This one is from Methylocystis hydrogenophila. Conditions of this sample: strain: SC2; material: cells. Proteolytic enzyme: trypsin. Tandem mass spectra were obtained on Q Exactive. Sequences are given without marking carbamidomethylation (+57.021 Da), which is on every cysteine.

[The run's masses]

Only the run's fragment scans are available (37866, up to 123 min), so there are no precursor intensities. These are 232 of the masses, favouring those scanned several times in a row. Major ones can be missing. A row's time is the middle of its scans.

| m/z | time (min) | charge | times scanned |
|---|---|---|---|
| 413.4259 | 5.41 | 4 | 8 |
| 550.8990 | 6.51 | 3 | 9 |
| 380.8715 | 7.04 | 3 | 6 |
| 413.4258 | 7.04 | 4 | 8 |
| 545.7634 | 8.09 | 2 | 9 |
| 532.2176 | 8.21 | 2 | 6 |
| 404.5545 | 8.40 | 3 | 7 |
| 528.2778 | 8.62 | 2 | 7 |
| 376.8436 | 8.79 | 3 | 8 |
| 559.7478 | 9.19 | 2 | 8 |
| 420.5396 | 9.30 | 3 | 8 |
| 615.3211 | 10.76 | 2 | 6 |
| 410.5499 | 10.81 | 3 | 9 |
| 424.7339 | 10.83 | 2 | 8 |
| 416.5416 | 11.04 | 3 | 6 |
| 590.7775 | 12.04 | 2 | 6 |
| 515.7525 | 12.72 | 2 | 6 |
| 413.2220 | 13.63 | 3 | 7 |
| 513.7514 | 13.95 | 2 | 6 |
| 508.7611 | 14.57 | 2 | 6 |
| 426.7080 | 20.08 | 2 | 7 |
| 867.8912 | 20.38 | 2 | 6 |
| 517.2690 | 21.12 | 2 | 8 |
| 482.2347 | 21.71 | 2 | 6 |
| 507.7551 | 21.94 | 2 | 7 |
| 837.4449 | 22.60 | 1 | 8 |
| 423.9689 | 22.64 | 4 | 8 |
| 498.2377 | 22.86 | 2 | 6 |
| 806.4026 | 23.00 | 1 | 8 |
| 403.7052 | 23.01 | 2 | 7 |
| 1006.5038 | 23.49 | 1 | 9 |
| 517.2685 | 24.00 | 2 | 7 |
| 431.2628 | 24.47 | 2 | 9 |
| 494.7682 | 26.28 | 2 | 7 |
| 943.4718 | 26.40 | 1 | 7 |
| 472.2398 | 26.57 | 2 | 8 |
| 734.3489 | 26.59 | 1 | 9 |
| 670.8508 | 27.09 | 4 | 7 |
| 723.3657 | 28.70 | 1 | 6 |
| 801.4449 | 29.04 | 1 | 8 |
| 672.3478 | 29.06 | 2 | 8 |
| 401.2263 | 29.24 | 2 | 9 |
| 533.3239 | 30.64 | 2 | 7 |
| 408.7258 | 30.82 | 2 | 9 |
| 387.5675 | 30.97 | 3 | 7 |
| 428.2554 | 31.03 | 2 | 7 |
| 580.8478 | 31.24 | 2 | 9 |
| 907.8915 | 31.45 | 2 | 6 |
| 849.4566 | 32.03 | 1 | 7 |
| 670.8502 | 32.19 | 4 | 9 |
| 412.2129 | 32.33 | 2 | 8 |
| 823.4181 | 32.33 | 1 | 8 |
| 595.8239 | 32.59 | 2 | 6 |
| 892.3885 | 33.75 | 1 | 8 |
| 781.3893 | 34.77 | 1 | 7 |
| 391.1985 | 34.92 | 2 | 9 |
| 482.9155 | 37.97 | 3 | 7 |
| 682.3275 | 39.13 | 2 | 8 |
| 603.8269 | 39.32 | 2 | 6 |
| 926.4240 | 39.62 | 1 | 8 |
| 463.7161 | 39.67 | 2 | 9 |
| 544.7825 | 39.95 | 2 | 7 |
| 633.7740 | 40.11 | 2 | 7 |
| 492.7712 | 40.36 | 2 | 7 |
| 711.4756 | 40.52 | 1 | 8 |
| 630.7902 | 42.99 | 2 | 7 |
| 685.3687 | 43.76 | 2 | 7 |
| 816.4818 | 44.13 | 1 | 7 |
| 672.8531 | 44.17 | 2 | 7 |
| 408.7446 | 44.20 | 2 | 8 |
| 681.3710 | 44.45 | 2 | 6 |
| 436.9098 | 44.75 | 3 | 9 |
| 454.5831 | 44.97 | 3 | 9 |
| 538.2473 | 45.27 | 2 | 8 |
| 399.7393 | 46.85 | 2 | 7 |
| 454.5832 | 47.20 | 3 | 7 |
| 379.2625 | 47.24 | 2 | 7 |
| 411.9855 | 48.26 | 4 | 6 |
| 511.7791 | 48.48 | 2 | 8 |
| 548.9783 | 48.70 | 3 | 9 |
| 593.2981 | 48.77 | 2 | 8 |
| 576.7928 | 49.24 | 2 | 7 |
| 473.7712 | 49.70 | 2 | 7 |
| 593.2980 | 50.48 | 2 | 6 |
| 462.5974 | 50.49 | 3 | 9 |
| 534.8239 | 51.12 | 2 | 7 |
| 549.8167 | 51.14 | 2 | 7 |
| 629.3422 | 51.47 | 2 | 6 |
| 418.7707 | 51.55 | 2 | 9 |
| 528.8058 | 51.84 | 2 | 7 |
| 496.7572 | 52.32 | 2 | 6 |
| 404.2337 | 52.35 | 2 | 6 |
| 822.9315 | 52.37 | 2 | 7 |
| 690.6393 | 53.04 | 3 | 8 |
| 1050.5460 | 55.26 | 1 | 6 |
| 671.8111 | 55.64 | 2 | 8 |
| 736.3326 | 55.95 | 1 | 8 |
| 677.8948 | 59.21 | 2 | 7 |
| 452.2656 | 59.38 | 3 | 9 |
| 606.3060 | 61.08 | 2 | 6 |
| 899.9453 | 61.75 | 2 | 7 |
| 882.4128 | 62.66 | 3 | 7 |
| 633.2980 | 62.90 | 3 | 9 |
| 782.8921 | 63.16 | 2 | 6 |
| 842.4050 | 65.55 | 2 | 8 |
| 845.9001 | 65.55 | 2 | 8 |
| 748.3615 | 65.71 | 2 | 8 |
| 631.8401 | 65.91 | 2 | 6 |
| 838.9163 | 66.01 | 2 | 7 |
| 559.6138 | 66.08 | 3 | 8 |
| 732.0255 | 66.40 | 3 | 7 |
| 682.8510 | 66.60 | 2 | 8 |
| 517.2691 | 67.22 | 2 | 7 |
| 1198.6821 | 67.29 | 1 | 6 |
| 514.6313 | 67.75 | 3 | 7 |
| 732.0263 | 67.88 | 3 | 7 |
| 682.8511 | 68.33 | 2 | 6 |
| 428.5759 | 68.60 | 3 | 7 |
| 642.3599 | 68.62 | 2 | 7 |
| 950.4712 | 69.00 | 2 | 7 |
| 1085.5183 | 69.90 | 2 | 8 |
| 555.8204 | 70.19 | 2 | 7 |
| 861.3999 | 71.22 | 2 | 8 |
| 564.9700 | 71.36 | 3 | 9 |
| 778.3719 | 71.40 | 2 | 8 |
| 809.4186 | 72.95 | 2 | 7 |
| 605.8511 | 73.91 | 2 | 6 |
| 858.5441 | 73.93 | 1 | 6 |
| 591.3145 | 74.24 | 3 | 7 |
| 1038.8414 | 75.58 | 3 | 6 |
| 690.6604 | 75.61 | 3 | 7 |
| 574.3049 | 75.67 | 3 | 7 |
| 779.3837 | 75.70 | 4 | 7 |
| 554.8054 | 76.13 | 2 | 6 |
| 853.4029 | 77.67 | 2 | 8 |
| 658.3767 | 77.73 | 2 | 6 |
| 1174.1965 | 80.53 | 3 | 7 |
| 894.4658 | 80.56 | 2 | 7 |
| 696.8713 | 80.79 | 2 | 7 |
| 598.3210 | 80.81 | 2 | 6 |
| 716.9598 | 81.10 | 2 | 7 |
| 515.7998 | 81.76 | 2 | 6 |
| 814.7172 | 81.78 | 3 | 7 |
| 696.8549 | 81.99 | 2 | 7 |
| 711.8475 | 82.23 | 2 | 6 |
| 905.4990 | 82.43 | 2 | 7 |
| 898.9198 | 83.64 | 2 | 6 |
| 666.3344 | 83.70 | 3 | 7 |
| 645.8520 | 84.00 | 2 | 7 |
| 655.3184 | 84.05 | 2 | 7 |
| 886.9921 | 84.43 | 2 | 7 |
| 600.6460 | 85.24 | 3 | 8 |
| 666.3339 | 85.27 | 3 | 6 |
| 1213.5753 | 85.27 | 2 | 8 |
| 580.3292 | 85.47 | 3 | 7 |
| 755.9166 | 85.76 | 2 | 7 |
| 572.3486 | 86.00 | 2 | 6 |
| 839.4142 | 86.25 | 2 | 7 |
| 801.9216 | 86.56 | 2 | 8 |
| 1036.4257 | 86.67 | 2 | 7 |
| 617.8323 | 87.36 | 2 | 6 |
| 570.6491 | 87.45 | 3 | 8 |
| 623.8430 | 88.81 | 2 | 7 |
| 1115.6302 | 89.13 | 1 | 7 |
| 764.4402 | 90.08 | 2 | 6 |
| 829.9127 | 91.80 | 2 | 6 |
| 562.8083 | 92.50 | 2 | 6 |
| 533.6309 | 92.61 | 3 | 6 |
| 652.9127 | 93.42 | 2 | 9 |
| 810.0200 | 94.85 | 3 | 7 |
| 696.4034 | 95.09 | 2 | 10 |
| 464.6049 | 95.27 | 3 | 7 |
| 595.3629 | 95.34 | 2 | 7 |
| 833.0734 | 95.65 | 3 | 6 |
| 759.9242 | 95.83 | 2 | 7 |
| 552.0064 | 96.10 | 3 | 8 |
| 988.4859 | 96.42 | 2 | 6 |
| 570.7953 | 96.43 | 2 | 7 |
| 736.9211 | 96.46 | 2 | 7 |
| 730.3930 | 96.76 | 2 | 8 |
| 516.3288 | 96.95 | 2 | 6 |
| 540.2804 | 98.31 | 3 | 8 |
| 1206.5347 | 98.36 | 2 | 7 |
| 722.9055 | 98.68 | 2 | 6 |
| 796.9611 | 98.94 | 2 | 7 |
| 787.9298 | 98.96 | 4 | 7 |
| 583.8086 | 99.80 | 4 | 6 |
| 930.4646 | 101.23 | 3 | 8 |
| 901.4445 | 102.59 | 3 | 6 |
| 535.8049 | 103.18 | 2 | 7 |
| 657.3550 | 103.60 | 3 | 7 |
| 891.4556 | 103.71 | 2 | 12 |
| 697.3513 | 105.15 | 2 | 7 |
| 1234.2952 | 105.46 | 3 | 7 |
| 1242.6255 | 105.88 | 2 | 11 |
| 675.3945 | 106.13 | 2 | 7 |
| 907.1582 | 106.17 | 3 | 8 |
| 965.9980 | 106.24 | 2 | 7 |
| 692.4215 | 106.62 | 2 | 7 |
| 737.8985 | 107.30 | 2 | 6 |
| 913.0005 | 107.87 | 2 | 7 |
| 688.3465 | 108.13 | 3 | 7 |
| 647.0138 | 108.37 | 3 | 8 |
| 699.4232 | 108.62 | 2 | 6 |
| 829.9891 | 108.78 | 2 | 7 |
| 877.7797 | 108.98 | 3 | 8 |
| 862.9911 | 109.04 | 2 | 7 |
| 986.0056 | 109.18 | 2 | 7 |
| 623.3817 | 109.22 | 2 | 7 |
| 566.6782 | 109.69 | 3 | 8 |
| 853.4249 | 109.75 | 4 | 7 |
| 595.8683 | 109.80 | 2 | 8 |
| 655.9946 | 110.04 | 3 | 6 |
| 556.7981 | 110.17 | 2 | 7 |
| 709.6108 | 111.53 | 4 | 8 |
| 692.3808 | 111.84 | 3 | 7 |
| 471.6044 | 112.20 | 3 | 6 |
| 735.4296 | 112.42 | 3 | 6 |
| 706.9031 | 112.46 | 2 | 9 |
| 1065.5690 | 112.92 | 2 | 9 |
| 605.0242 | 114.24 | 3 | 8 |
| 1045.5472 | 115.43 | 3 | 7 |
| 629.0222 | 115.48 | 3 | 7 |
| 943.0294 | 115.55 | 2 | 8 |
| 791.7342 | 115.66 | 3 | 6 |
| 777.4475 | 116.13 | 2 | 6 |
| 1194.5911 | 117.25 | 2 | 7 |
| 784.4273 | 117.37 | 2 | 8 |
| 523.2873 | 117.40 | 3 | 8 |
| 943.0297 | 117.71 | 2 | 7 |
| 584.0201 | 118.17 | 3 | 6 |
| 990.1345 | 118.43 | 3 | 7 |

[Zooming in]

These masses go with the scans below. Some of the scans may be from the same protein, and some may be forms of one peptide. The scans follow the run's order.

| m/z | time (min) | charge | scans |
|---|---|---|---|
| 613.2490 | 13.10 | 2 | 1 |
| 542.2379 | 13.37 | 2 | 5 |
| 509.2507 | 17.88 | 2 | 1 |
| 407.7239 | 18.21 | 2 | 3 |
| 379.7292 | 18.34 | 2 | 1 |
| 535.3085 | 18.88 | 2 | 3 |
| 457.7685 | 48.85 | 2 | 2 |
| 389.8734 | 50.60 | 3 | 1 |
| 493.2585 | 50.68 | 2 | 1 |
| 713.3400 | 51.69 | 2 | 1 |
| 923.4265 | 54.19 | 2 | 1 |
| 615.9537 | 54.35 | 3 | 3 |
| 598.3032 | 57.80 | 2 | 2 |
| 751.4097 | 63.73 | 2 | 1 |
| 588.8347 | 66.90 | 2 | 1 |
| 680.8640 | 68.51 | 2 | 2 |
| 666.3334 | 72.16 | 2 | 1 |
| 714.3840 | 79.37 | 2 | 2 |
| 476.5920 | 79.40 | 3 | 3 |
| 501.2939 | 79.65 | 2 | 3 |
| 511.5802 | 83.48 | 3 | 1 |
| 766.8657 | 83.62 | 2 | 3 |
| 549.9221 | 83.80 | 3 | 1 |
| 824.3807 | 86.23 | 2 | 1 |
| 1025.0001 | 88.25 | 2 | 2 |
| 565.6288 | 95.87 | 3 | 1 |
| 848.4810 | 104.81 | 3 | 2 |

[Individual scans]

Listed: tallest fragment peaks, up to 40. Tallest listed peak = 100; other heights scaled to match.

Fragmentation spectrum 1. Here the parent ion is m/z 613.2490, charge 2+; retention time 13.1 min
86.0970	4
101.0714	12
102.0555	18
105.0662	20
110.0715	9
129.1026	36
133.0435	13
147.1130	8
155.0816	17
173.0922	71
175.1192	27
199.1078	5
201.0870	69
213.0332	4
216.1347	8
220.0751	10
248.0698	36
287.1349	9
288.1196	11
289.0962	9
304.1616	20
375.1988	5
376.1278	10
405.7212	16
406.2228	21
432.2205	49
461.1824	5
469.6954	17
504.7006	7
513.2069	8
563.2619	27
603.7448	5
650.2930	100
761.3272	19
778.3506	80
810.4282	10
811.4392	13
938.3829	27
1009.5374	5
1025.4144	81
Candidate peptides:
  AESCQSMGAER, probability 0.99
Assigned peaks: 175.12 is y(1) | 304.16 is y(2) | 375.20 is y(3) | 432.22 is y(4) | 563.26 is y(5) | 650.29 is y(6) | 778.35 is y(7) | 938.38 is y(8) | 469.70 is y(8)++ | 1025.41 is y(9) | 513.21 is y(9)++ | 201.09 is b(2) | 288.12 is b(3) | 287.13 is y(2)-NH3 | 761.33 is y(7)-NH3 | 461.18 is y(8)-NH3++ | 504.70 is y(9)-NH3++ | 173.09 is a(2) | 220.08 is SC-CO internal | 248.07 is SC internal | 289.10 is CQ internal | 376.13 is SCQ internal | 101.07 is imm. Q | 102.06 is imm. E | 133.04 is imm. C(cam)

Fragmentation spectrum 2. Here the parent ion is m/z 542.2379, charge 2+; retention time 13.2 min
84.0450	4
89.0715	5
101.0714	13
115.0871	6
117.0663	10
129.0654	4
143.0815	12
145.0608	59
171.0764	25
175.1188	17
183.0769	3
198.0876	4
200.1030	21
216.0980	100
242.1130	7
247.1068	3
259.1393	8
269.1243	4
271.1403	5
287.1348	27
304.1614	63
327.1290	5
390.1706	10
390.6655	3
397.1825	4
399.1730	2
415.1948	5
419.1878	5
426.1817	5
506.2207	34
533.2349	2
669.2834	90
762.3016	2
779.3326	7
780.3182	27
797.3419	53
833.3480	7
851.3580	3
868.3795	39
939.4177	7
Candidate peptides:
  SGAAQYSDER, probability 0.99
Assigned peaks: 175.12 is y(1) | 304.16 is y(2) | 419.19 is y(3) | 506.22 is y(4) | 669.28 is y(5) | 797.34 is y(6) | 399.17 is y(6)++ | 868.38 is y(7) | 939.42 is y(8) | 145.06 is b(2) | 216.10 is b(3) | 287.13 is b(4) | 415.19 is b(5) | 780.32 is b(8) | 779.33 is y(6)-H2O | 390.17 is y(6)-H2O++ | 390.67 is y(6)-NH3++ | 851.36 is y(7)-NH3 | 426.18 is y(7)-NH3++ | 198.09 is b(3)-H2O | 269.12 is b(4)-H2O | 397.18 is b(5)-H2O | 762.30 is b(8)-H2O | 117.07 is a(2) | 259.14 is a(4) | 533.23 is precursor-H2O++ | 115.09 is AA-CO internal | 129.07 is GA internal | 143.08 is AA internal | 200.10 is AQ internal | 271.14 is AAQ internal | 84.05 is imm. E-H2O | 101.07 is imm. Q

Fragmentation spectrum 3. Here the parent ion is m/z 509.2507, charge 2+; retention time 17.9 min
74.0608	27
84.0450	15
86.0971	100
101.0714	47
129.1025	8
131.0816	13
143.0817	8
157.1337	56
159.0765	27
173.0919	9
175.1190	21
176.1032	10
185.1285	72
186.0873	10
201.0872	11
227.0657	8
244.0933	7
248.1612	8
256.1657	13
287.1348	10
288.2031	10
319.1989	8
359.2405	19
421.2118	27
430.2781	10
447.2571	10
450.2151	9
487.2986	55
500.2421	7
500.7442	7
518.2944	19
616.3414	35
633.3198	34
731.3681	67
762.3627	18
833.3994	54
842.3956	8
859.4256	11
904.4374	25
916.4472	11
Candidate peptides:
  TGQDEGAALR, probability 0.99
Assigned peaks: 175.12 is y(1) | 288.20 is y(2) | 359.24 is y(3) | 430.28 is y(4) | 487.30 is y(5) | 616.34 is y(6) | 731.37 is y(7) | 859.43 is y(8) | 916.45 is y(9) | 159.08 is b(2) | 287.13 is b(3) | 842.40 is y(8)-NH3 | 421.21 is y(8)-H2O++ | 450.22 is y(9)-NH3++ | 74.06 is a(1) | 131.08 is a(2) | 500.24 is precursor-H2O++ | 143.08 is AA internal | 157.13 is AL-CO internal | 185.13 is AL internal | 186.09 is GQ internal | 244.09 is QD internal | 256.17 is AAL internal | 84.05 is imm. E-H2O | 86.10 is imm. L/I | 101.07 is imm. Q | 500.74 is precursor-H2O++ M+1

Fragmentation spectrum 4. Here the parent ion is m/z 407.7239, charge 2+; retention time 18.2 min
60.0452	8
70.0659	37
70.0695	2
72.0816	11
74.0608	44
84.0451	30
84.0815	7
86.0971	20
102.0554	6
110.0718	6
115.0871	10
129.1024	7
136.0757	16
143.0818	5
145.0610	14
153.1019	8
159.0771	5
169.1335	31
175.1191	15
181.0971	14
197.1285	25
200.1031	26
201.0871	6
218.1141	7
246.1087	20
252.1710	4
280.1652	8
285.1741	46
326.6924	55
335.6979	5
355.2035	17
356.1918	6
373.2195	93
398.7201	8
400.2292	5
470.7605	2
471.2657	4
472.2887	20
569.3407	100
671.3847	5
Candidate peptides:
  SGTPVPTR, probability 0.99
Assigned peaks: 175.12 is y(1) | 373.22 is y(3) | 472.29 is y(4) | 569.34 is y(5) | 285.17 is y(5)++ | 335.70 is y(6)++ | 145.06 is b(2) | 246.11 is b(3) | 356.19 is y(3)-NH3 | 326.69 is y(6)-H2O++ | 60.05 is a(1) | 218.11 is a(3) | 398.72 is precursor-H2O++ | 159.08 is GT internal | 169.13 is PV-CO internal | 197.13 is PV internal | 70.07 is imm. P | 72.08 is imm. V | 74.06 is imm. T

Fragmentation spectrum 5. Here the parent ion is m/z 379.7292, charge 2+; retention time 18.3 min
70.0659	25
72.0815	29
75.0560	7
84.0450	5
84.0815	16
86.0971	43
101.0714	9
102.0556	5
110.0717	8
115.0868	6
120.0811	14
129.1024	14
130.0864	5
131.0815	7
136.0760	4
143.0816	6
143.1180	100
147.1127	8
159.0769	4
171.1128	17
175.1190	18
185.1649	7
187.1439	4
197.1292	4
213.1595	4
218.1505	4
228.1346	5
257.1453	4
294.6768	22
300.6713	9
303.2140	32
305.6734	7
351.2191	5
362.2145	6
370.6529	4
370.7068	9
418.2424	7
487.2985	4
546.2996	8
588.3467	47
Candidate peptides:
  GIGLDKR, probability 0.95
Assigned peaks: 175.12 is y(1) | 303.21 is y(2) | 418.24 is y(3) | 588.35 is y(5) | 294.68 is y(5)++ | 351.22 is y(6)++ | 171.11 is b(2) | 228.13 is b(3) | 143.12 is a(2) | 84.08 is imm. K-NH3 | 86.10 is imm. L/I

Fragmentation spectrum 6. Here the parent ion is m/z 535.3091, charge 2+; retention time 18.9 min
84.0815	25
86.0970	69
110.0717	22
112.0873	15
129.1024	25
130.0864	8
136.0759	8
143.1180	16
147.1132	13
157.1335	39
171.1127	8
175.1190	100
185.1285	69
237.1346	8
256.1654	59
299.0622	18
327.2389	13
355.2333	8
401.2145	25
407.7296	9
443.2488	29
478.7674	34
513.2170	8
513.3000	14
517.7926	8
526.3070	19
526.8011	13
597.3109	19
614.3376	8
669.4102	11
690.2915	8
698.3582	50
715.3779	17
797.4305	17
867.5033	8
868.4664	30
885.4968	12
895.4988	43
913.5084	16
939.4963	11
Candidate peptides:
  LAAVTGRPER, probability 0.99
Assigned peaks: 175.12 is y(1) | 401.21 is y(3) | 614.34 is y(5) | 715.38 is y(6) | 407.73 is y(7)++ | 885.50 is y(8) | 443.25 is y(8)++ | 478.77 is y(9)++ | 185.13 is b(2) | 256.17 is b(3) | 355.23 is b(4) | 513.30 is b(6) | 669.41 is b(7) | 895.50 is b(9) | 597.31 is y(5)-NH3 | 698.36 is y(6)-NH3 | 797.43 is y(7)-NH3 | 868.47 is y(8)-NH3 | 939.50 is y(9)-NH3 | 157.13 is a(2) | 327.24 is a(4) | 867.50 is a(9) | 526.31 is precursor-H2O++ | 526.80 is precursor-NH3++ | 143.12 is AV-CO internal | 171.11 is AV internal | 86.10 is imm. L/I | 112.09 is imm. R-NH3

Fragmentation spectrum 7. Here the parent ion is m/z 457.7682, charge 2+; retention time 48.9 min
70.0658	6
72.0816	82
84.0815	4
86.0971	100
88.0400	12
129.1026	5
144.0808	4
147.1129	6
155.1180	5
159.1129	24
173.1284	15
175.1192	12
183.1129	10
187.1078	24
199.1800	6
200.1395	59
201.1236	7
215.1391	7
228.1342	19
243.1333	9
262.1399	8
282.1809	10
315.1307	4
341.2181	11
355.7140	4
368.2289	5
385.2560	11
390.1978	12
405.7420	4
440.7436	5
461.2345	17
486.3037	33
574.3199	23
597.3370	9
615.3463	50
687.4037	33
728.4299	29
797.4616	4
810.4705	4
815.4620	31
Candidate peptides:
  NLLLAGADK, probability 0.95
Assigned peaks: 147.11 is y(1) | 262.14 is y(2) | 390.20 is y(4) | 461.23 is y(5) | 574.32 is y(6) | 687.40 is y(7) | 228.13 is b(2) | 341.22 is b(3) | 129.10 is y(1)-H2O | 200.14 is a(2) | 315.13 is AGAD internal | 84.08 is imm. K-NH3 | 86.10 is imm. L/I | 88.04 is imm. D
Probably mixed in: VSIETPIR/2 at m/z 457.77, with 175.12 is y(1) | 187.11 is b(2) | 385.26 is y(3) | 486.30 is y(4) | 615.35 is y(5) | 728.43 is y(6) | 815.46 is y(7)

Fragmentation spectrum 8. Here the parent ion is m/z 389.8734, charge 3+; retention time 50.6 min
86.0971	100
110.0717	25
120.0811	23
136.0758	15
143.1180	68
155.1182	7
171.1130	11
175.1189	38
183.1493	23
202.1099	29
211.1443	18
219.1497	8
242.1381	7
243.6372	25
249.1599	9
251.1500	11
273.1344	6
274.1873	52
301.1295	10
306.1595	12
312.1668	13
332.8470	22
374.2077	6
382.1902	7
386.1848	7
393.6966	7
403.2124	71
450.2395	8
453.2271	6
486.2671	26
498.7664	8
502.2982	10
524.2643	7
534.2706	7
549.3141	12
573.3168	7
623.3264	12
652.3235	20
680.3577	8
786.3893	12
Candidate peptides:
  LHMAAAGLPMR, probability 0.90
Assigned peaks: 175.12 is y(1) | 306.16 is y(2) | 403.21 is y(3) | 202.11 is y(3)++ | 573.32 is y(5) | 251.15 is b(2) | 382.19 is b(3) | 453.23 is b(4) | 524.26 is b(5) | 652.32 is b(7) | 386.18 is y(3)-NH3 | 143.12 is GL-CO internal | 171.11 is GL internal | 183.15 is LP-CO internal | 211.14 is LP internal | 86.10 is imm. L/I | 110.07 is imm. H

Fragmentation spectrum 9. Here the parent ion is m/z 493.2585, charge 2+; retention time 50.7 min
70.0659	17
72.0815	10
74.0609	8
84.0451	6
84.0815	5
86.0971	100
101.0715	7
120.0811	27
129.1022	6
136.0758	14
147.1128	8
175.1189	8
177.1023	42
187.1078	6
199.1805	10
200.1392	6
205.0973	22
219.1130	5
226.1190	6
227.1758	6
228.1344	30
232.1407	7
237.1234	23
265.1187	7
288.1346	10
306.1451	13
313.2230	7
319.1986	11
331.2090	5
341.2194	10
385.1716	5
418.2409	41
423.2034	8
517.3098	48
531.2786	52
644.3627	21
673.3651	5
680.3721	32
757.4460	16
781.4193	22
Candidate peptides:
  GFTYVSVGR, probability 0.99
Assigned peaks: 175.12 is y(1) | 232.14 is y(2) | 331.21 is y(3) | 418.24 is y(4) | 517.31 is y(5) | 680.37 is y(6) | 781.42 is y(7) | 205.10 is b(2) | 306.15 is b(3) | 288.13 is b(3)-H2O | 177.10 is a(2) | 187.11 is VS internal | 237.12 is TY-CO internal | 265.12 is TY internal | 72.08 is imm. V | 74.06 is imm. T | 120.08 is imm. F | 136.08 is imm. Y
Probably mixed in: GGIIIPDTAK/2 at m/z 492.79, with 147.11 is y(1) | 228.13 is b(3) | 319.20 is y(3) | 341.22 is b(4) | 531.28 is y(5) | 644.36 is y(6) | 757.45 is y(7)

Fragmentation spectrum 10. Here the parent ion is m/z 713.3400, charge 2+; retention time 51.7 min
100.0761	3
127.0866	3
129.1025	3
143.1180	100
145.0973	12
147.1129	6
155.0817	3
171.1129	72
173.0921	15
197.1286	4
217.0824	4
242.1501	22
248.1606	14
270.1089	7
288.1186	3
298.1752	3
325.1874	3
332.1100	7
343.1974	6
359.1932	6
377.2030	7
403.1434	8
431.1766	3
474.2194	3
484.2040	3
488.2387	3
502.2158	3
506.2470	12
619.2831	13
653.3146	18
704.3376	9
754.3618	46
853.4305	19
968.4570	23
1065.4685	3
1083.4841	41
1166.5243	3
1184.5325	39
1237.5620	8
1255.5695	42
Candidate peptides:
  GIATDDVTFEETK, probability 0.99
Assigned peaks: 147.11 is y(1) | 248.16 is y(2) | 377.20 is y(3) | 506.25 is y(4) | 653.31 is y(5) | 754.36 is y(6) | 853.43 is y(7) | 968.46 is y(8) | 1083.48 is y(9) | 1184.53 is y(10) | 1255.57 is y(11) | 171.11 is b(2) | 242.15 is b(3) | 343.20 is b(4) | 129.10 is y(1)-H2O | 359.19 is y(3)-H2O | 488.24 is y(4)-H2O | 1065.47 is y(9)-H2O | 1166.52 is y(10)-H2O | 1237.56 is y(11)-H2O | 619.28 is y(11)-H2O++ | 325.19 is b(4)-H2O | 143.12 is a(2) | 704.34 is precursor-H2O++ | 145.10 is AT-CO internal | 155.08 is AT-H2O internal | 173.09 is AT internal | 217.08 is TD internal | 270.11 is ATD-H2O internal | 288.12 is ATD internal | 332.11 is TDD internal | 403.14 is ATDD internal | 431.18 is TDDV internal

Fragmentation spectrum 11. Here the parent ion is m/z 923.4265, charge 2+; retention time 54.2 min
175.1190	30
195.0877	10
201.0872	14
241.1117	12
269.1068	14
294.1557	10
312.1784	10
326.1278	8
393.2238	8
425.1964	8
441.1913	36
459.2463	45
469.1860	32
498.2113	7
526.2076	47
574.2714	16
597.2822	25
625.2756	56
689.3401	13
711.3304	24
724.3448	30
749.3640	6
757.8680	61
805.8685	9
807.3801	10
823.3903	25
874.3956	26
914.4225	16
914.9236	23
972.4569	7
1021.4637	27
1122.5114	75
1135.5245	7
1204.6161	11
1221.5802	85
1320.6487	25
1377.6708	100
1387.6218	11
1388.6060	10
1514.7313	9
Candidate peptides:
  AEMHGVVTFYHDFHR, probability 0.99
Assigned peaks: 175.12 is y(1) | 312.18 is y(2) | 459.25 is y(3) | 574.27 is y(4) | 711.33 is y(5) | 874.40 is y(6) | 1021.46 is y(7) | 1122.51 is y(8) | 1221.58 is y(9) | 1320.65 is y(10) | 1377.67 is y(11) | 689.34 is y(11)++ | 1514.73 is y(12) | 757.87 is y(12)++ | 823.39 is y(13)++ | 201.09 is b(2) | 469.19 is b(4) | 526.21 is b(5) | 625.28 is b(6) | 724.34 is b(7) | 972.46 is b(9) | 1135.52 is b(10) | 1387.62 is b(12) | 807.38 is b(8)-H2O | 441.19 is a(4) | 498.21 is a(5) | 597.28 is a(6) | 914.42 is precursor-H2O++ | 914.92 is precursor-NH3++ | 195.09 is HG internal | 241.11 is MH-CO internal | 269.11 is MH internal | 294.16 is HGV internal | 326.13 is MHG internal | 393.22 is HGVV internal | 425.20 is MHGV internal

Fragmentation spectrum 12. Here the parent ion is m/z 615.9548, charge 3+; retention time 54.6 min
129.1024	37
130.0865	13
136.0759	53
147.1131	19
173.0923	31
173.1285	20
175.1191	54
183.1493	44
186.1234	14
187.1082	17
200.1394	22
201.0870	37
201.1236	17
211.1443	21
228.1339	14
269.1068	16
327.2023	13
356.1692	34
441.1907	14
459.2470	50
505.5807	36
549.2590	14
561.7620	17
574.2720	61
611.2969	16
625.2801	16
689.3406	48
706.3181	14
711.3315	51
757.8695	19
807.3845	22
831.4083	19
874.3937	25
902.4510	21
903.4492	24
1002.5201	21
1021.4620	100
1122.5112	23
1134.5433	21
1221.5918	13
The same neutral mass as scan 11, in a different charge state and at about the same time. The peaks in common include that scan's y(4), y(5), y(6), y(7), y(8), y(9), y(11)++ and y(12)++.
Candidate peptides:
  AEMHGVVTFYHDFHR, probability 0.99
Assigned peaks: 175.12 is y(1) | 459.25 is y(3) | 574.27 is y(4) | 711.33 is y(5) | 356.17 is y(5)++ | 874.39 is y(6) | 1021.46 is y(7) | 1122.51 is y(8) | 561.76 is y(8)++ | 1221.59 is y(9) | 611.30 is y(9)++ | 689.34 is y(11)++ | 757.87 is y(12)++ | 505.58 is y(12)+++ | 549.26 is y(13)+++ | 201.09 is b(2) | 625.28 is b(6) | 807.38 is b(8)-H2O | 173.09 is a(2) | 173.13 is VT-CO internal | 201.12 is VT internal | 269.11 is MH internal | 136.08 is imm. Y

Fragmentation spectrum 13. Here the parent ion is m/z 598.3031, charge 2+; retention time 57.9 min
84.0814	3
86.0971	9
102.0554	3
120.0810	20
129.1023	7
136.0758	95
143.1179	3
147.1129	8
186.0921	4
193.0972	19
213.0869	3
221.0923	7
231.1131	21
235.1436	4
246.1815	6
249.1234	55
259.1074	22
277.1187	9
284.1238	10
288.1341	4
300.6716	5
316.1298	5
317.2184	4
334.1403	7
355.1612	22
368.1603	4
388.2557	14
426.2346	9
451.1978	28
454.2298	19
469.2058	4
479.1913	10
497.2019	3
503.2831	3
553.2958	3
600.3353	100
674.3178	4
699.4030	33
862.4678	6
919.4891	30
Candidate peptides:
  EFGYVPDAAVK, probability 0.99
Assigned peaks: 147.11 is y(1) | 246.18 is y(2) | 317.22 is y(3) | 388.26 is y(4) | 503.28 is y(5) | 600.34 is y(6) | 300.67 is y(6)++ | 699.40 is y(7) | 862.47 is y(8) | 919.49 is y(9) | 277.12 is b(2) | 334.14 is b(3) | 497.20 is b(4) | 129.10 is y(1)-H2O | 259.11 is b(2)-H2O | 316.13 is b(3)-H2O | 479.19 is b(4)-H2O | 102.06 is a(1) | 249.12 is a(2) | 469.21 is a(4) | 193.10 is GY-CO internal | 213.09 is PD internal | 221.09 is GY internal | 284.12 is PDA internal | 355.16 is PDAA internal | 368.16 is FGY internal | 454.23 is PDAAV internal | 84.08 is imm. K-NH3 | 120.08 is imm. F | 136.08 is imm. Y

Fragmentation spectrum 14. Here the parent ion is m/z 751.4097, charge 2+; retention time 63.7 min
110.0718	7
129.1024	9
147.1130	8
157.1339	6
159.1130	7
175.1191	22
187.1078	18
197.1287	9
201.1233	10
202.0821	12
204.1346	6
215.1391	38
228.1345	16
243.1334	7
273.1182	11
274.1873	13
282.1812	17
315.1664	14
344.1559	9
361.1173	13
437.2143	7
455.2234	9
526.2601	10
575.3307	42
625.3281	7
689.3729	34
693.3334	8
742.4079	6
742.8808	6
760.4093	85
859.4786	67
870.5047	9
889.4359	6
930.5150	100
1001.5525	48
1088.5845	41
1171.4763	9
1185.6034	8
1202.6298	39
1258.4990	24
Candidate peptides:
  VSINSAAVANPGFVR, probability 0.99
Assigned peaks: 175.12 is y(1) | 274.19 is y(2) | 575.33 is y(5) | 689.37 is y(6) | 760.41 is y(7) | 859.48 is y(8) | 930.52 is y(9) | 1001.55 is y(10) | 1088.58 is y(11) | 1202.63 is y(12) | 187.11 is b(2) | 742.41 is b(8) | 1185.60 is y(12)-NH3 | 282.18 is b(3)-H2O | 625.33 is b(7)-H2O | 159.11 is a(2) | 201.12 is SI internal | 202.08 is NS internal | 228.13 is IN internal | 273.12 is NSA internal | 315.17 is SIN internal | 344.16 is NSAA internal

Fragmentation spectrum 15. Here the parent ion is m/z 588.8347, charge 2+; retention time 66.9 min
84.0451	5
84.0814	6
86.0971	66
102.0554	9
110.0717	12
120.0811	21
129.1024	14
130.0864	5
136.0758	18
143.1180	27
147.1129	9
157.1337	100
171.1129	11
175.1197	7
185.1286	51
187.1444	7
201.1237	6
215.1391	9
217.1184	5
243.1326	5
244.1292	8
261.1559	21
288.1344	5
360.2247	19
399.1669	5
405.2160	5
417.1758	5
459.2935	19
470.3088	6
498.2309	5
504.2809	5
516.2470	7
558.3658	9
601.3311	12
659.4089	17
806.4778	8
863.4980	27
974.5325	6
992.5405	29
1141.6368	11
Candidate peptides:
  ALEGFTVVVNK, probability 0.99
Assigned peaks: 147.11 is y(1) | 261.16 is y(2) | 360.22 is y(3) | 459.29 is y(4) | 558.37 is y(5) | 659.41 is y(6) | 806.48 is y(7) | 863.50 is y(8) | 992.54 is y(9) | 185.13 is b(2) | 129.10 is y(1)-H2O | 130.09 is y(1)-NH3 | 244.13 is y(2)-NH3 | 974.53 is y(9)-H2O | 157.13 is a(2) | 201.12 is TV internal | 215.14 is LE-CO internal | 243.13 is LE internal | 405.22 is GFTV internal | 84.05 is imm. E-H2O | 84.08 is imm. K-NH3 | 86.10 is imm. L/I | 102.06 is imm. E | 120.08 is imm. F

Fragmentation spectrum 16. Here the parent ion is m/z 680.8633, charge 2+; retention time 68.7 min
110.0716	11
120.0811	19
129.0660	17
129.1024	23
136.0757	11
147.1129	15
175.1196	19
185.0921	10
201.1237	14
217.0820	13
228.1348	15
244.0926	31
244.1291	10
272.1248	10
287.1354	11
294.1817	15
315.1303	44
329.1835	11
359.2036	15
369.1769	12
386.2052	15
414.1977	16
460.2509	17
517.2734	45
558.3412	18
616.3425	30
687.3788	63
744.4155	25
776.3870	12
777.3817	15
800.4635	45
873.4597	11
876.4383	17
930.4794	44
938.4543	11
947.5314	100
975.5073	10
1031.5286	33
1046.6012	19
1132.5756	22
Candidate peptides:
  GADAVFIAVGTPSR, probability 0.99
Assigned peaks: 175.12 is y(1) | 359.20 is y(3) | 460.25 is y(4) | 517.27 is y(5) | 616.34 is y(6) | 687.38 is y(7) | 800.46 is y(8) | 947.53 is y(9) | 1046.60 is y(10) | 129.07 is b(2) | 244.09 is b(3) | 315.13 is b(4) | 414.20 is b(5) | 287.14 is a(4) | 386.21 is a(5) | 185.09 is PS internal | 228.13 is AVG internal | 329.18 is AVGT internal | 120.08 is imm. F

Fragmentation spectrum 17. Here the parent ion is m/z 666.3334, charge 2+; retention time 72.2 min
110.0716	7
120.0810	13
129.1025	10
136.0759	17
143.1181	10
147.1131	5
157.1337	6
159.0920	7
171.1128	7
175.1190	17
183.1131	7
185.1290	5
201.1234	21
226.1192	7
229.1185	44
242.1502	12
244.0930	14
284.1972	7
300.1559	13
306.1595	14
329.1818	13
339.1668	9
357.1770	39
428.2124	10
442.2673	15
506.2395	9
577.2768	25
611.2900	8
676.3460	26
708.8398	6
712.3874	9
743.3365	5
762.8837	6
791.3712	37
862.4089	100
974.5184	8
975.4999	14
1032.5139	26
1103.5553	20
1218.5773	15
Candidate peptides:
  IDAGIADVAAQ[Deamidated]MR, probability 0.98
Assigned peaks: 175.12 is y(1) | 306.16 is y(2) | 506.24 is y(4) | 577.28 is y(5) | 676.35 is y(6) | 791.37 is y(7) | 862.41 is y(8) | 975.50 is y(9) | 1032.51 is y(10) | 1103.56 is y(11) | 1218.58 is y(12) | 229.12 is b(2) | 300.16 is b(3) | 357.18 is b(4) | 339.17 is b(4)-H2O | 201.12 is a(2) | 329.18 is a(4) | 143.12 is GI-CO internal | 157.13 is IA-CO internal | 171.11 is GI internal | 185.13 is IA internal | 242.15 is AGI internal | 244.09 is DAG internal

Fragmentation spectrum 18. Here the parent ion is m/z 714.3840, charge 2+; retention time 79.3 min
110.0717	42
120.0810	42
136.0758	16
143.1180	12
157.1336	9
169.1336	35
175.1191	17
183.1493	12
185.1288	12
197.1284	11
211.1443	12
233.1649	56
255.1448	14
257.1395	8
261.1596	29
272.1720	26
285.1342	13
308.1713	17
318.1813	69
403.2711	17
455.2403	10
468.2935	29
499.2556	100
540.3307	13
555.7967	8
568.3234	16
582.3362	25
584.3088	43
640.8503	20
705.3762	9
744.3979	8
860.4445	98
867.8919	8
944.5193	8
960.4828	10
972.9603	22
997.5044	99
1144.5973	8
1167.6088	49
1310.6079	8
Candidate peptides:
  FIGIHFMNPVPR, probability 0.99
Assigned peaks: 175.12 is y(1) | 272.17 is y(2) | 468.29 is y(4) | 582.34 is y(5) | 860.44 is y(7) | 997.50 is y(8) | 499.26 is y(8)++ | 555.80 is y(9)++ | 1167.61 is y(10) | 584.31 is y(10)++ | 640.85 is y(11)++ | 261.16 is b(2) | 318.18 is b(3) | 568.32 is b(5) | 960.48 is b(8) | 255.14 is y(2)-NH3 | 233.16 is a(2) | 540.33 is a(5) | 705.38 is precursor-H2O++ | 169.13 is PV-CO internal | 197.13 is PV internal | 257.14 is HF-CO internal | 285.13 is HF internal | 308.17 is GIH internal | 455.24 is GIHF internal | 110.07 is imm. H | 120.08 is imm. F

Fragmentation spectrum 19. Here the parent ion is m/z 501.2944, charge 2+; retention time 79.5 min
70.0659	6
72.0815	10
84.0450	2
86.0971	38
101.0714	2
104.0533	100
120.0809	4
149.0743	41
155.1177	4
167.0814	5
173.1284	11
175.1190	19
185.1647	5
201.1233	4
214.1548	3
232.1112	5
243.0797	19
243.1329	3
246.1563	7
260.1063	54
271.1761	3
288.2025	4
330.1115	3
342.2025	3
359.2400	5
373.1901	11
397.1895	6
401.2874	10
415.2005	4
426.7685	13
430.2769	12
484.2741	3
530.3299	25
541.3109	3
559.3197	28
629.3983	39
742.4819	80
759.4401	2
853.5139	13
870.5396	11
Candidate peptides:
  MQLVELIR, probability 0.99
Assigned peaks: 175.12 is y(1) | 288.20 is y(2) | 401.29 is y(3) | 530.33 is y(4) | 629.40 is y(5) | 742.48 is y(6) | 870.54 is y(7) | 260.11 is b(2) | 373.19 is b(3) | 271.18 is y(2)-NH3 | 853.51 is y(7)-NH3 | 426.77 is y(7)-H2O++ | 243.08 is b(2)-NH3 | 232.11 is a(2) | 243.13 is EL internal | 342.20 is LVE internal | 72.08 is imm. V | 84.05 is imm. E-H2O | 86.10 is imm. L/I | 101.07 is imm. Q | 104.05 is imm. M

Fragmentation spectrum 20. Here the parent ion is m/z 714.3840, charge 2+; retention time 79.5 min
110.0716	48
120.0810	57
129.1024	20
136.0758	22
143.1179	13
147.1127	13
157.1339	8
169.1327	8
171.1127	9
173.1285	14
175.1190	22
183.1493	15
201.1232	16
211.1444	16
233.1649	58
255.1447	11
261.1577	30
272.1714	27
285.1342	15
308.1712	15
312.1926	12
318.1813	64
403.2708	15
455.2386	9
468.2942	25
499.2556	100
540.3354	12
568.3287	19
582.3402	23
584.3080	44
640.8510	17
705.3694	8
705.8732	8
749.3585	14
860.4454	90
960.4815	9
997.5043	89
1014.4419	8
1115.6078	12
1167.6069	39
The same precursor as scan 18 and at about the same time. Shared peaks include scan 18's y(4), y(5), y(7), y(8), y(8)++, y(10), y(10)++ and y(11)++.
Candidate peptides:
  FIGIHFMNPVPR, probability 0.99
Assigned peaks: 175.12 is y(1) | 272.17 is y(2) | 468.29 is y(4) | 582.34 is y(5) | 860.45 is y(7) | 997.50 is y(8) | 499.26 is y(8)++ | 1167.61 is y(10) | 584.31 is y(10)++ | 640.85 is y(11)++ | 261.16 is b(2) | 318.18 is b(3) | 568.33 is b(5) | 960.48 is b(8) | 255.14 is y(2)-NH3 | 233.16 is a(2) | 705.87 is precursor-NH3++ | 143.12 is IG-CO internal | 171.11 is IG internal | 285.13 is HF internal | 308.17 is GIH internal | 455.24 is GIHF internal | 110.07 is imm. H | 120.08 is imm. F

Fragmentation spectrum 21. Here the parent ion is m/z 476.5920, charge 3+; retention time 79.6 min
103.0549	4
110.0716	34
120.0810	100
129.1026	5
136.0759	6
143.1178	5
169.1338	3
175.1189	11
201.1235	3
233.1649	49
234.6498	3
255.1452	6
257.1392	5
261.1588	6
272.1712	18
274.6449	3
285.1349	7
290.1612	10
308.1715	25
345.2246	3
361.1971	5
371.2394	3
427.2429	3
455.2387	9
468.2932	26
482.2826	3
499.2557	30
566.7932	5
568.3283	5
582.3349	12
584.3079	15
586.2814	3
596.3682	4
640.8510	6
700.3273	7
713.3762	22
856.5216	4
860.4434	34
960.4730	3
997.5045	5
Same neutral mass as scan 18, in a different charge state and at about the same time. Shared peaks include that scan's y(2), y(4), y(5), y(7), y(8), y(8)++, y(10)++ and y(11)++.
Candidate peptides:
  FIGIHFMNPVPR, probability 0.99
Assigned peaks: 175.12 is y(1) | 272.17 is y(2) | 371.24 is y(3) | 468.29 is y(4) | 234.65 is y(4)++ | 582.33 is y(5) | 713.38 is y(6) | 860.44 is y(7) | 997.50 is y(8) | 499.26 is y(8)++ | 584.31 is y(10)++ | 640.85 is y(11)++ | 261.16 is b(2) | 568.33 is b(5) | 960.47 is b(8) | 255.15 is y(2)-NH3 | 233.16 is a(2) | 257.14 is HF-CO internal | 285.13 is HF internal | 308.17 is GIH internal | 455.24 is GIHF internal | 110.07 is imm. H | 120.08 is imm. F

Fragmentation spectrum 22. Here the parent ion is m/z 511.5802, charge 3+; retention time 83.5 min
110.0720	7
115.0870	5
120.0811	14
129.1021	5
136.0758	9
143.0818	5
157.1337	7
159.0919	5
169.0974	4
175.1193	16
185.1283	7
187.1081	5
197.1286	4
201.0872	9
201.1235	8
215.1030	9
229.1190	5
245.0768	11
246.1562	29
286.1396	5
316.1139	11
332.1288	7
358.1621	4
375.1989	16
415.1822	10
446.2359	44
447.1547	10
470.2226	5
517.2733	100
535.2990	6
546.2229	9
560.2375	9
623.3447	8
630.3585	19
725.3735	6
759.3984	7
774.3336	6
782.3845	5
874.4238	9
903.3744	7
Candidate peptides:
  VDAEMLDEIAAEAR, probability 0.99
Assigned peaks: 175.12 is y(1) | 246.16 is y(2) | 375.20 is y(3) | 446.24 is y(4) | 517.27 is y(5) | 630.36 is y(6) | 759.40 is y(7) | 874.42 is y(8) | 215.10 is b(2) | 286.14 is b(3) | 415.18 is b(4) | 546.22 is b(5) | 774.33 is b(7) | 903.37 is b(8) | 187.11 is a(2) | 115.09 is AA-CO internal | 143.08 is AA internal | 157.13 is IA-CO internal | 185.13 is IA internal | 201.09 is AE internal | 201.12 is LD-CO internal | 229.12 is LD internal | 245.08 is DE internal | 316.11 is DAE internal | 332.13 is AEM internal | 358.16 is LDE internal | 447.15 is DAEM internal

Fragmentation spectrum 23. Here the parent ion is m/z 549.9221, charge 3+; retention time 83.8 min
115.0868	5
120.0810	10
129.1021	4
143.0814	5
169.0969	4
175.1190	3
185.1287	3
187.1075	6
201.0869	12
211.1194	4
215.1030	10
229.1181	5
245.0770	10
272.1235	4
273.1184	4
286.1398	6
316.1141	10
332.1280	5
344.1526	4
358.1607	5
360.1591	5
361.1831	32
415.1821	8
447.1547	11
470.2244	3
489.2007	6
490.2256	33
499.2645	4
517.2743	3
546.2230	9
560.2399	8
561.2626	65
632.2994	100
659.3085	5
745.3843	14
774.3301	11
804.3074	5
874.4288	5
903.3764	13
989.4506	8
Relative to scan 22, this peptide measures about 115.03 Da heavier. Recurring here: scan 22's b(2), b(3), b(4), b(5), b(7) and b(8). Moved by the same mass: that scan's y(2) to 361.18 (y(3) here), y(3) to 490.23 (y(4) here), y(4) to 561.26 (y(5) here), y(5) to 632.30 (y(6) here), y(6) to 745.38 (y(7) here).
Candidate peptides:
  VDAEMLDEIAAEARD, probability 0.99
Assigned peaks: 361.18 is y(3) | 490.23 is y(4) | 561.26 is y(5) | 632.30 is y(6) | 745.38 is y(7) | 874.43 is y(8) | 989.45 is y(9) | 215.10 is b(2) | 286.14 is b(3) | 415.18 is b(4) | 546.22 is b(5) | 659.31 is b(6) | 774.33 is b(7) | 903.38 is b(8) | 273.12 is y(2)-NH3 | 344.15 is y(3)-NH3 | 187.11 is a(2) | 115.09 is AA-CO internal | 143.08 is AA internal | 185.13 is IA internal | 201.09 is AE internal | 229.12 is LD internal | 245.08 is DE internal | 272.12 is AAE internal | 316.11 is DAE internal | 332.13 is AEM internal | 358.16 is LDE internal | 360.16 is MLD internal | 447.15 is DAEM internal | 489.20 is EMLD internal

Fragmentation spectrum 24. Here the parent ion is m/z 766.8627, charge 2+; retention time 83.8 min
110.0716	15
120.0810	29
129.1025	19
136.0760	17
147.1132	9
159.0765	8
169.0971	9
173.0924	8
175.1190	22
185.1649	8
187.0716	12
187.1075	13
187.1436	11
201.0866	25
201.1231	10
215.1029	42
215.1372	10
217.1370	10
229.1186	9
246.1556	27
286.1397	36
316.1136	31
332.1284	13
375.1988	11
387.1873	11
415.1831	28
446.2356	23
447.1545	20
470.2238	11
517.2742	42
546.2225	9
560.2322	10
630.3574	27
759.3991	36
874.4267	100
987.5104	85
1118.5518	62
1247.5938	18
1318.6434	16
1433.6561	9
The same neutral mass as scan 22, in a different charge state and at about the same time. Recurring here: that scan's y(1), y(2), y(3), y(4), y(5), y(6), y(7) and y(8).
Candidate peptides:
  VDAEMLDEIAAEAR, probability 0.99
Assigned peaks: 175.12 is y(1) | 246.16 is y(2) | 375.20 is y(3) | 446.24 is y(4) | 517.27 is y(5) | 630.36 is y(6) | 759.40 is y(7) | 874.43 is y(8) | 987.51 is y(9) | 1118.55 is y(10) | 1247.59 is y(11) | 1433.66 is y(13) | 215.10 is b(2) | 286.14 is b(3) | 415.18 is b(4) | 546.22 is b(5) | 187.11 is a(2) | 387.19 is a(4) | 159.08 is DA-CO internal | 173.09 is AE-CO internal | 187.07 is DA internal | 201.09 is AE internal | 201.12 is LD-CO internal | 229.12 is LD internal | 316.11 is DAE internal | 332.13 is AEM internal | 447.15 is DAEM internal

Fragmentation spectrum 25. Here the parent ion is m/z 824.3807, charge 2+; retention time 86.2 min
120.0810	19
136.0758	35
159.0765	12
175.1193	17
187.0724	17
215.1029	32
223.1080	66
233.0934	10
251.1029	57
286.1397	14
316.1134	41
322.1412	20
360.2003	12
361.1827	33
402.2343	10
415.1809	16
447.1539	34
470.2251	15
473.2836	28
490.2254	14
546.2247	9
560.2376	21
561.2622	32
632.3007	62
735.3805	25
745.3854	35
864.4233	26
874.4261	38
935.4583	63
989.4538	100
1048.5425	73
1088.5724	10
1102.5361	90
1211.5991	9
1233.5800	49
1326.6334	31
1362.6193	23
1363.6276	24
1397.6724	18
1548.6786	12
The same neutral mass as scan 23, at another charge, but 2 min later. The peaks in common include that scan's b(5), y(3), y(4), y(5), y(6), y(7), y(8) and y(9).
Candidate peptides:
  VDAEMLDEIAAEARD, probability 0.99
Assigned peaks: 361.18 is y(3) | 490.23 is y(4) | 561.26 is y(5) | 632.30 is y(6) | 745.39 is y(7) | 874.43 is y(8) | 989.45 is y(9) | 1102.54 is y(10) | 1233.58 is y(11) | 1362.62 is y(12) | 1548.68 is y(14) | 215.10 is b(2) | 286.14 is b(3) | 415.18 is b(4) | 546.22 is b(5) | 159.08 is DA-CO internal | 187.07 is DA internal | 316.11 is DAE internal | 447.15 is DAEM internal | 1363.63 is y(12) M+1

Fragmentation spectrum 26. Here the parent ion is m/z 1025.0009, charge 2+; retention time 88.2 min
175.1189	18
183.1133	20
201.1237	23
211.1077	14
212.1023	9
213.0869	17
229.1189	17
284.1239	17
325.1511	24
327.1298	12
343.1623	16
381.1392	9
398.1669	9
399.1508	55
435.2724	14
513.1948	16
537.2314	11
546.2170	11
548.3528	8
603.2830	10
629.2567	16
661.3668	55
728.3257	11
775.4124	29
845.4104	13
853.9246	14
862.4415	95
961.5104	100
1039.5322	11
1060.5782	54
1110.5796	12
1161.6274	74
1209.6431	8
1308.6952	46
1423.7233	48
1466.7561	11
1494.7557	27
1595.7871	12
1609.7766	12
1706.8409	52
Candidate peptides:
  EVNPDADFTVVSNPEFLR, probability 0.99
Assigned peaks: 175.12 is y(1) | 435.27 is y(3) | 661.37 is y(5) | 775.41 is y(6) | 862.44 is y(7) | 961.51 is y(8) | 1060.58 is y(9) | 1161.63 is y(10) | 1308.70 is y(11) | 1423.72 is y(12) | 1494.76 is y(13) | 1609.78 is y(14) | 1706.84 is y(15) | 853.92 is y(15)++ | 229.12 is b(2) | 343.16 is b(3) | 845.41 is y(7)-NH3 | 211.11 is b(2)-H2O | 325.15 is b(3)-H2O | 537.23 is b(5)-H2O | 201.12 is a(2) | 212.10 is NP internal | 213.09 is PD internal | 284.12 is PDA internal | 327.13 is NPD internal | 398.17 is NPDA internal | 399.15 is PDAD internal | 546.22 is PDADF internal

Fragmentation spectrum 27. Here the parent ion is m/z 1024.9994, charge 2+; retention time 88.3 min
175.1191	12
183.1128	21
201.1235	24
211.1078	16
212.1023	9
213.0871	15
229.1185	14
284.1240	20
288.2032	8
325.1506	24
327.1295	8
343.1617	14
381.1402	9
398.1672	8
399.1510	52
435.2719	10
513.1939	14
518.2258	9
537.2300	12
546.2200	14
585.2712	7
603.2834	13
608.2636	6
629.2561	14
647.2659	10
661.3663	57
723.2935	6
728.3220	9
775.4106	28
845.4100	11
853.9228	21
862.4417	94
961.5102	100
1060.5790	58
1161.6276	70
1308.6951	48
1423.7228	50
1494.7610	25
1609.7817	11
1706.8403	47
Same precursor as scan 26 and at about the same time. Shared peaks include that scan's y(9), y(10), y(11), y(12), y(13), y(14), y(15) and y(15)++.
Candidate peptides:
  EVNPDADFTVVSNPEFLR, probability 0.99
Assigned peaks: 175.12 is y(1) | 288.20 is y(2) | 435.27 is y(3) | 661.37 is y(5) | 775.41 is y(6) | 862.44 is y(7) | 961.51 is y(8) | 1060.58 is y(9) | 1161.63 is y(10) | 1308.70 is y(11) | 1423.72 is y(12) | 1494.76 is y(13) | 1609.78 is y(14) | 1706.84 is y(15) | 853.92 is y(15)++ | 229.12 is b(2) | 343.16 is b(3) | 845.41 is y(7)-NH3 | 211.11 is b(2)-H2O | 325.15 is b(3)-H2O | 537.23 is b(5)-H2O | 608.26 is b(6)-H2O | 723.29 is b(7)-H2O | 201.12 is a(2) | 212.10 is NP internal | 213.09 is PD internal | 284.12 is PDA internal | 327.13 is NPD internal | 398.17 is NPDA internal | 399.15 is PDAD internal | 546.22 is PDADF internal | 647.27 is PDADFT internal

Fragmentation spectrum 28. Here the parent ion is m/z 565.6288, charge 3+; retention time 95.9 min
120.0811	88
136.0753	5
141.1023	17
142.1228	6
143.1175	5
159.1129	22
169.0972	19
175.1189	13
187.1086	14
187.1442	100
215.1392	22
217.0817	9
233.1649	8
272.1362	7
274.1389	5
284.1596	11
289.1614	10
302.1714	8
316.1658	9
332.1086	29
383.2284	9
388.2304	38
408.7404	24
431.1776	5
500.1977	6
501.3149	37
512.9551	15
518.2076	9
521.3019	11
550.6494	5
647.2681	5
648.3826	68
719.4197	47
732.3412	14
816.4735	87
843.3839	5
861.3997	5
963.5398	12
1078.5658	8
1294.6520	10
Candidate peptides:
  TISVSEDFPAFIVNR, probability 0.99
Assigned peaks: 175.12 is y(1) | 289.16 is y(2) | 388.23 is y(3) | 501.31 is y(4) | 648.38 is y(5) | 719.42 is y(6) | 816.47 is y(7) | 408.74 is y(7)++ | 963.54 is y(8) | 1078.57 is y(9) | 1294.65 is y(11) | 215.14 is b(2) | 302.17 is b(3) | 732.34 is b(7) | 272.14 is y(2)-NH3 | 284.16 is b(3)-H2O | 383.23 is b(4)-H2O | 861.40 is b(8)-H2O | 187.14 is a(2) | 141.10 is PA-CO internal | 159.11 is SV-CO internal | 169.10 is PA internal | 187.11 is SV internal | 217.08 is SE internal | 274.14 is SVS internal | 316.17 is FPA internal | 332.11 is SED internal | 431.18 is VSED internal | 120.08 is imm. F

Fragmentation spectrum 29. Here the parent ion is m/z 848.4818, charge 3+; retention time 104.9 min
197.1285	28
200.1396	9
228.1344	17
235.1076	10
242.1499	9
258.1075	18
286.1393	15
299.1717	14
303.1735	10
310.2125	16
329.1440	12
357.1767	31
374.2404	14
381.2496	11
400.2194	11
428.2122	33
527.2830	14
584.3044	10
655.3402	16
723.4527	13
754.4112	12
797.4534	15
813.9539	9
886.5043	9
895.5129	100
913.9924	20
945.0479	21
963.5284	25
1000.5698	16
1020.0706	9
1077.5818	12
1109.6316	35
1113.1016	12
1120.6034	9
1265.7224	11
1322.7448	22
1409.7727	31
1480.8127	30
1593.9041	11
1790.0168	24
Candidate peptides:
  AVADAVQVPVIASGGVGTLDHLVAGVK, probability 0.90
Assigned peaks: 374.24 is y(4) | 723.45 is y(7) | 1109.63 is y(11) | 1265.72 is y(13) | 1322.74 is y(14) | 1409.77 is y(15) | 1480.81 is y(16) | 1593.90 is y(17) | 797.45 is y(17)++ | 1790.02 is y(19) | 895.51 is y(19)++ | 945.05 is y(20)++ | 242.15 is b(3) | 357.18 is b(4) | 428.21 is b(5) | 527.28 is b(6) | 655.34 is b(7) | 754.41 is b(8) | 886.50 is y(19)-H2O++ | 1000.57 is y(21)-NH3++ | 400.22 is a(5) | 197.13 is VP internal | 200.14 is VQ-CO internal | 228.13 is VQ internal | 258.11 is ADA internal | 286.14 is VAD internal | 299.17 is AVQ internal | 310.21 is PVI internal | 381.25 is PVIA internal

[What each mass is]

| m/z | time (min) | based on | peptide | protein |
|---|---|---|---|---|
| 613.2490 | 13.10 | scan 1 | AESCQSMGAER | Formate dehydrogenase subunit gamma (A0A3G8M0S5) |
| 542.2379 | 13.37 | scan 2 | SGAAQYSDER | Formate dehydrogenase subunit gamma (A0A3G8M0S5) |
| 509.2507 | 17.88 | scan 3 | TGQDEGAALR | UDP-glucose 6-dehydrogenase (A0A3G8MAG2) |
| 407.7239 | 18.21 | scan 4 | SGTPVPTR | 3-hydroxybutyryl-CoA dehydrogenase (A0ABX6EIE6) |
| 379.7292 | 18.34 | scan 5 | GIGLDKR | UDP-glucose 6-dehydrogenase (A0A3G8MAG2) |
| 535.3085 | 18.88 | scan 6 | LAAVTGRPER | 3-hydroxybutyryl-CoA dehydrogenase (A0ABX6EIE6) |
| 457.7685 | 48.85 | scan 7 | NLLLAGADK | hisF |
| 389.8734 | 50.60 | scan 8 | LHMAAAGLPMR | hisF |
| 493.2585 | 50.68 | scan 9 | GFTYVSVGR | UDP-glucose 6-dehydrogenase (A0A3G8MAG2) |
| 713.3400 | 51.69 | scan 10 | GIATDDVTFEETK | 3-hydroxybutyryl-CoA dehydrogenase (A0ABX6EIE6) |
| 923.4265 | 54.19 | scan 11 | AEMHGVVTFYHDFHR | Formate dehydrogenase subunit gamma (A0A3G8M0S5) |
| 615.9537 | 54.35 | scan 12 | AEMHGVVTFYHDFHR | Formate dehydrogenase subunit gamma (A0A3G8M0S5) |
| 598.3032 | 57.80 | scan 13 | EFGYVPDAAVK | Formate dehydrogenase subunit gamma (A0A3G8M0S5) |
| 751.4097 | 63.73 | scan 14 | VSINSAAVANPGFVR | hisF |
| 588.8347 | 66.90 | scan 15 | ALEGFTVVVNK | UDP-glucose 6-dehydrogenase (A0A3G8MAG2) |
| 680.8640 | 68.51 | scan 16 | GADAVFIAVGTPSR | UDP-glucose 6-dehydrogenase (A0A3G8MAG2) |
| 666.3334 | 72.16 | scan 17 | IDAGIADVAAQ[Deamidated]MR | 3-hydroxybutyryl-CoA dehydrogenase (A0ABX6EIE6) |
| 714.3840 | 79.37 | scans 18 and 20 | FIGIHFMNPVPR | 3-hydroxybutyryl-CoA dehydrogenase (A0ABX6EIE6) |
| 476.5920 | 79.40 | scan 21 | FIGIHFMNPVPR | 3-hydroxybutyryl-CoA dehydrogenase (A0ABX6EIE6) |
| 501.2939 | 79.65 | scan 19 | MQLVELIR | 3-hydroxybutyryl-CoA dehydrogenase (A0ABX6EIE6) |
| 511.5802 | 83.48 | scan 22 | VDAEMLDEIAAEAR | Formate dehydrogenase subunit gamma (A0A3G8M0S5) |
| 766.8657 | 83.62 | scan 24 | VDAEMLDEIAAEAR | Formate dehydrogenase subunit gamma (A0A3G8M0S5) |
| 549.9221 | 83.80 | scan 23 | VDAEMLDEIAAEARD | Formate dehydrogenase subunit gamma (A0A3G8M0S5) |
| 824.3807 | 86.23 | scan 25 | VDAEMLDEIAAEARD | Formate dehydrogenase subunit gamma (A0A3G8M0S5) |
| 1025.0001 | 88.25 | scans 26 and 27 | EVNPDADFTVVSNPEFLR | UDP-glucose 6-dehydrogenase (A0A3G8MAG2) (or a close relative) |
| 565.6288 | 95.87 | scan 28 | TISVSEDFPAFIVNR | 3-hydroxybutyryl-CoA dehydrogenase (A0ABX6EIE6) |
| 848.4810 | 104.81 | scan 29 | AVADAVQVPVIASGGVGTLDHLVAGVK | hisF |

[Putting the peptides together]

- Scans 1, 2, 11, 12, 13, 22, 23, 24 and 25: 6 peptides of Formate dehydrogenase subunit gamma (EHO51_01445, A0A3G8M0S5, Methylocystis rosea). These scans cover residues 2-11, 36-46, 57-71, 84-94 and 143-157 of its 157 residues.
- Scans 3, 5, 9, 15, 16, 26 and 27: 6 peptides of UDP-glucose 6-dehydrogenase (EHO51_14320, A0A3G8MAG2, Methylocystis rosea). These scans cover residues 76-89, 110-120, 137-154, 241-247, 274-283 and 425-433 of its 434 residues. 1 of the peptides could also come from a close relative.
- Scans 4, 6, 10, 17, 18, 19, 20, 21 and 28: 7 peptides of 3-hydroxybutyryl-CoA dehydrogenase (F7D13_09240, A0ABX6EIE6, Methylocystis rosea). These scans cover residues 41-53, 128-170, 179-193 and 286-293 of its 293 residues.
- Scans 7, 8, 14 and 29: 4 peptides of Imidazole glycerol phosphate synthase subunit HisF (hisF, A0A3G8M6Y9, Methylocystis rosea). These scans cover residues 91-114, 190-216 and 241-251 of its 259 residues.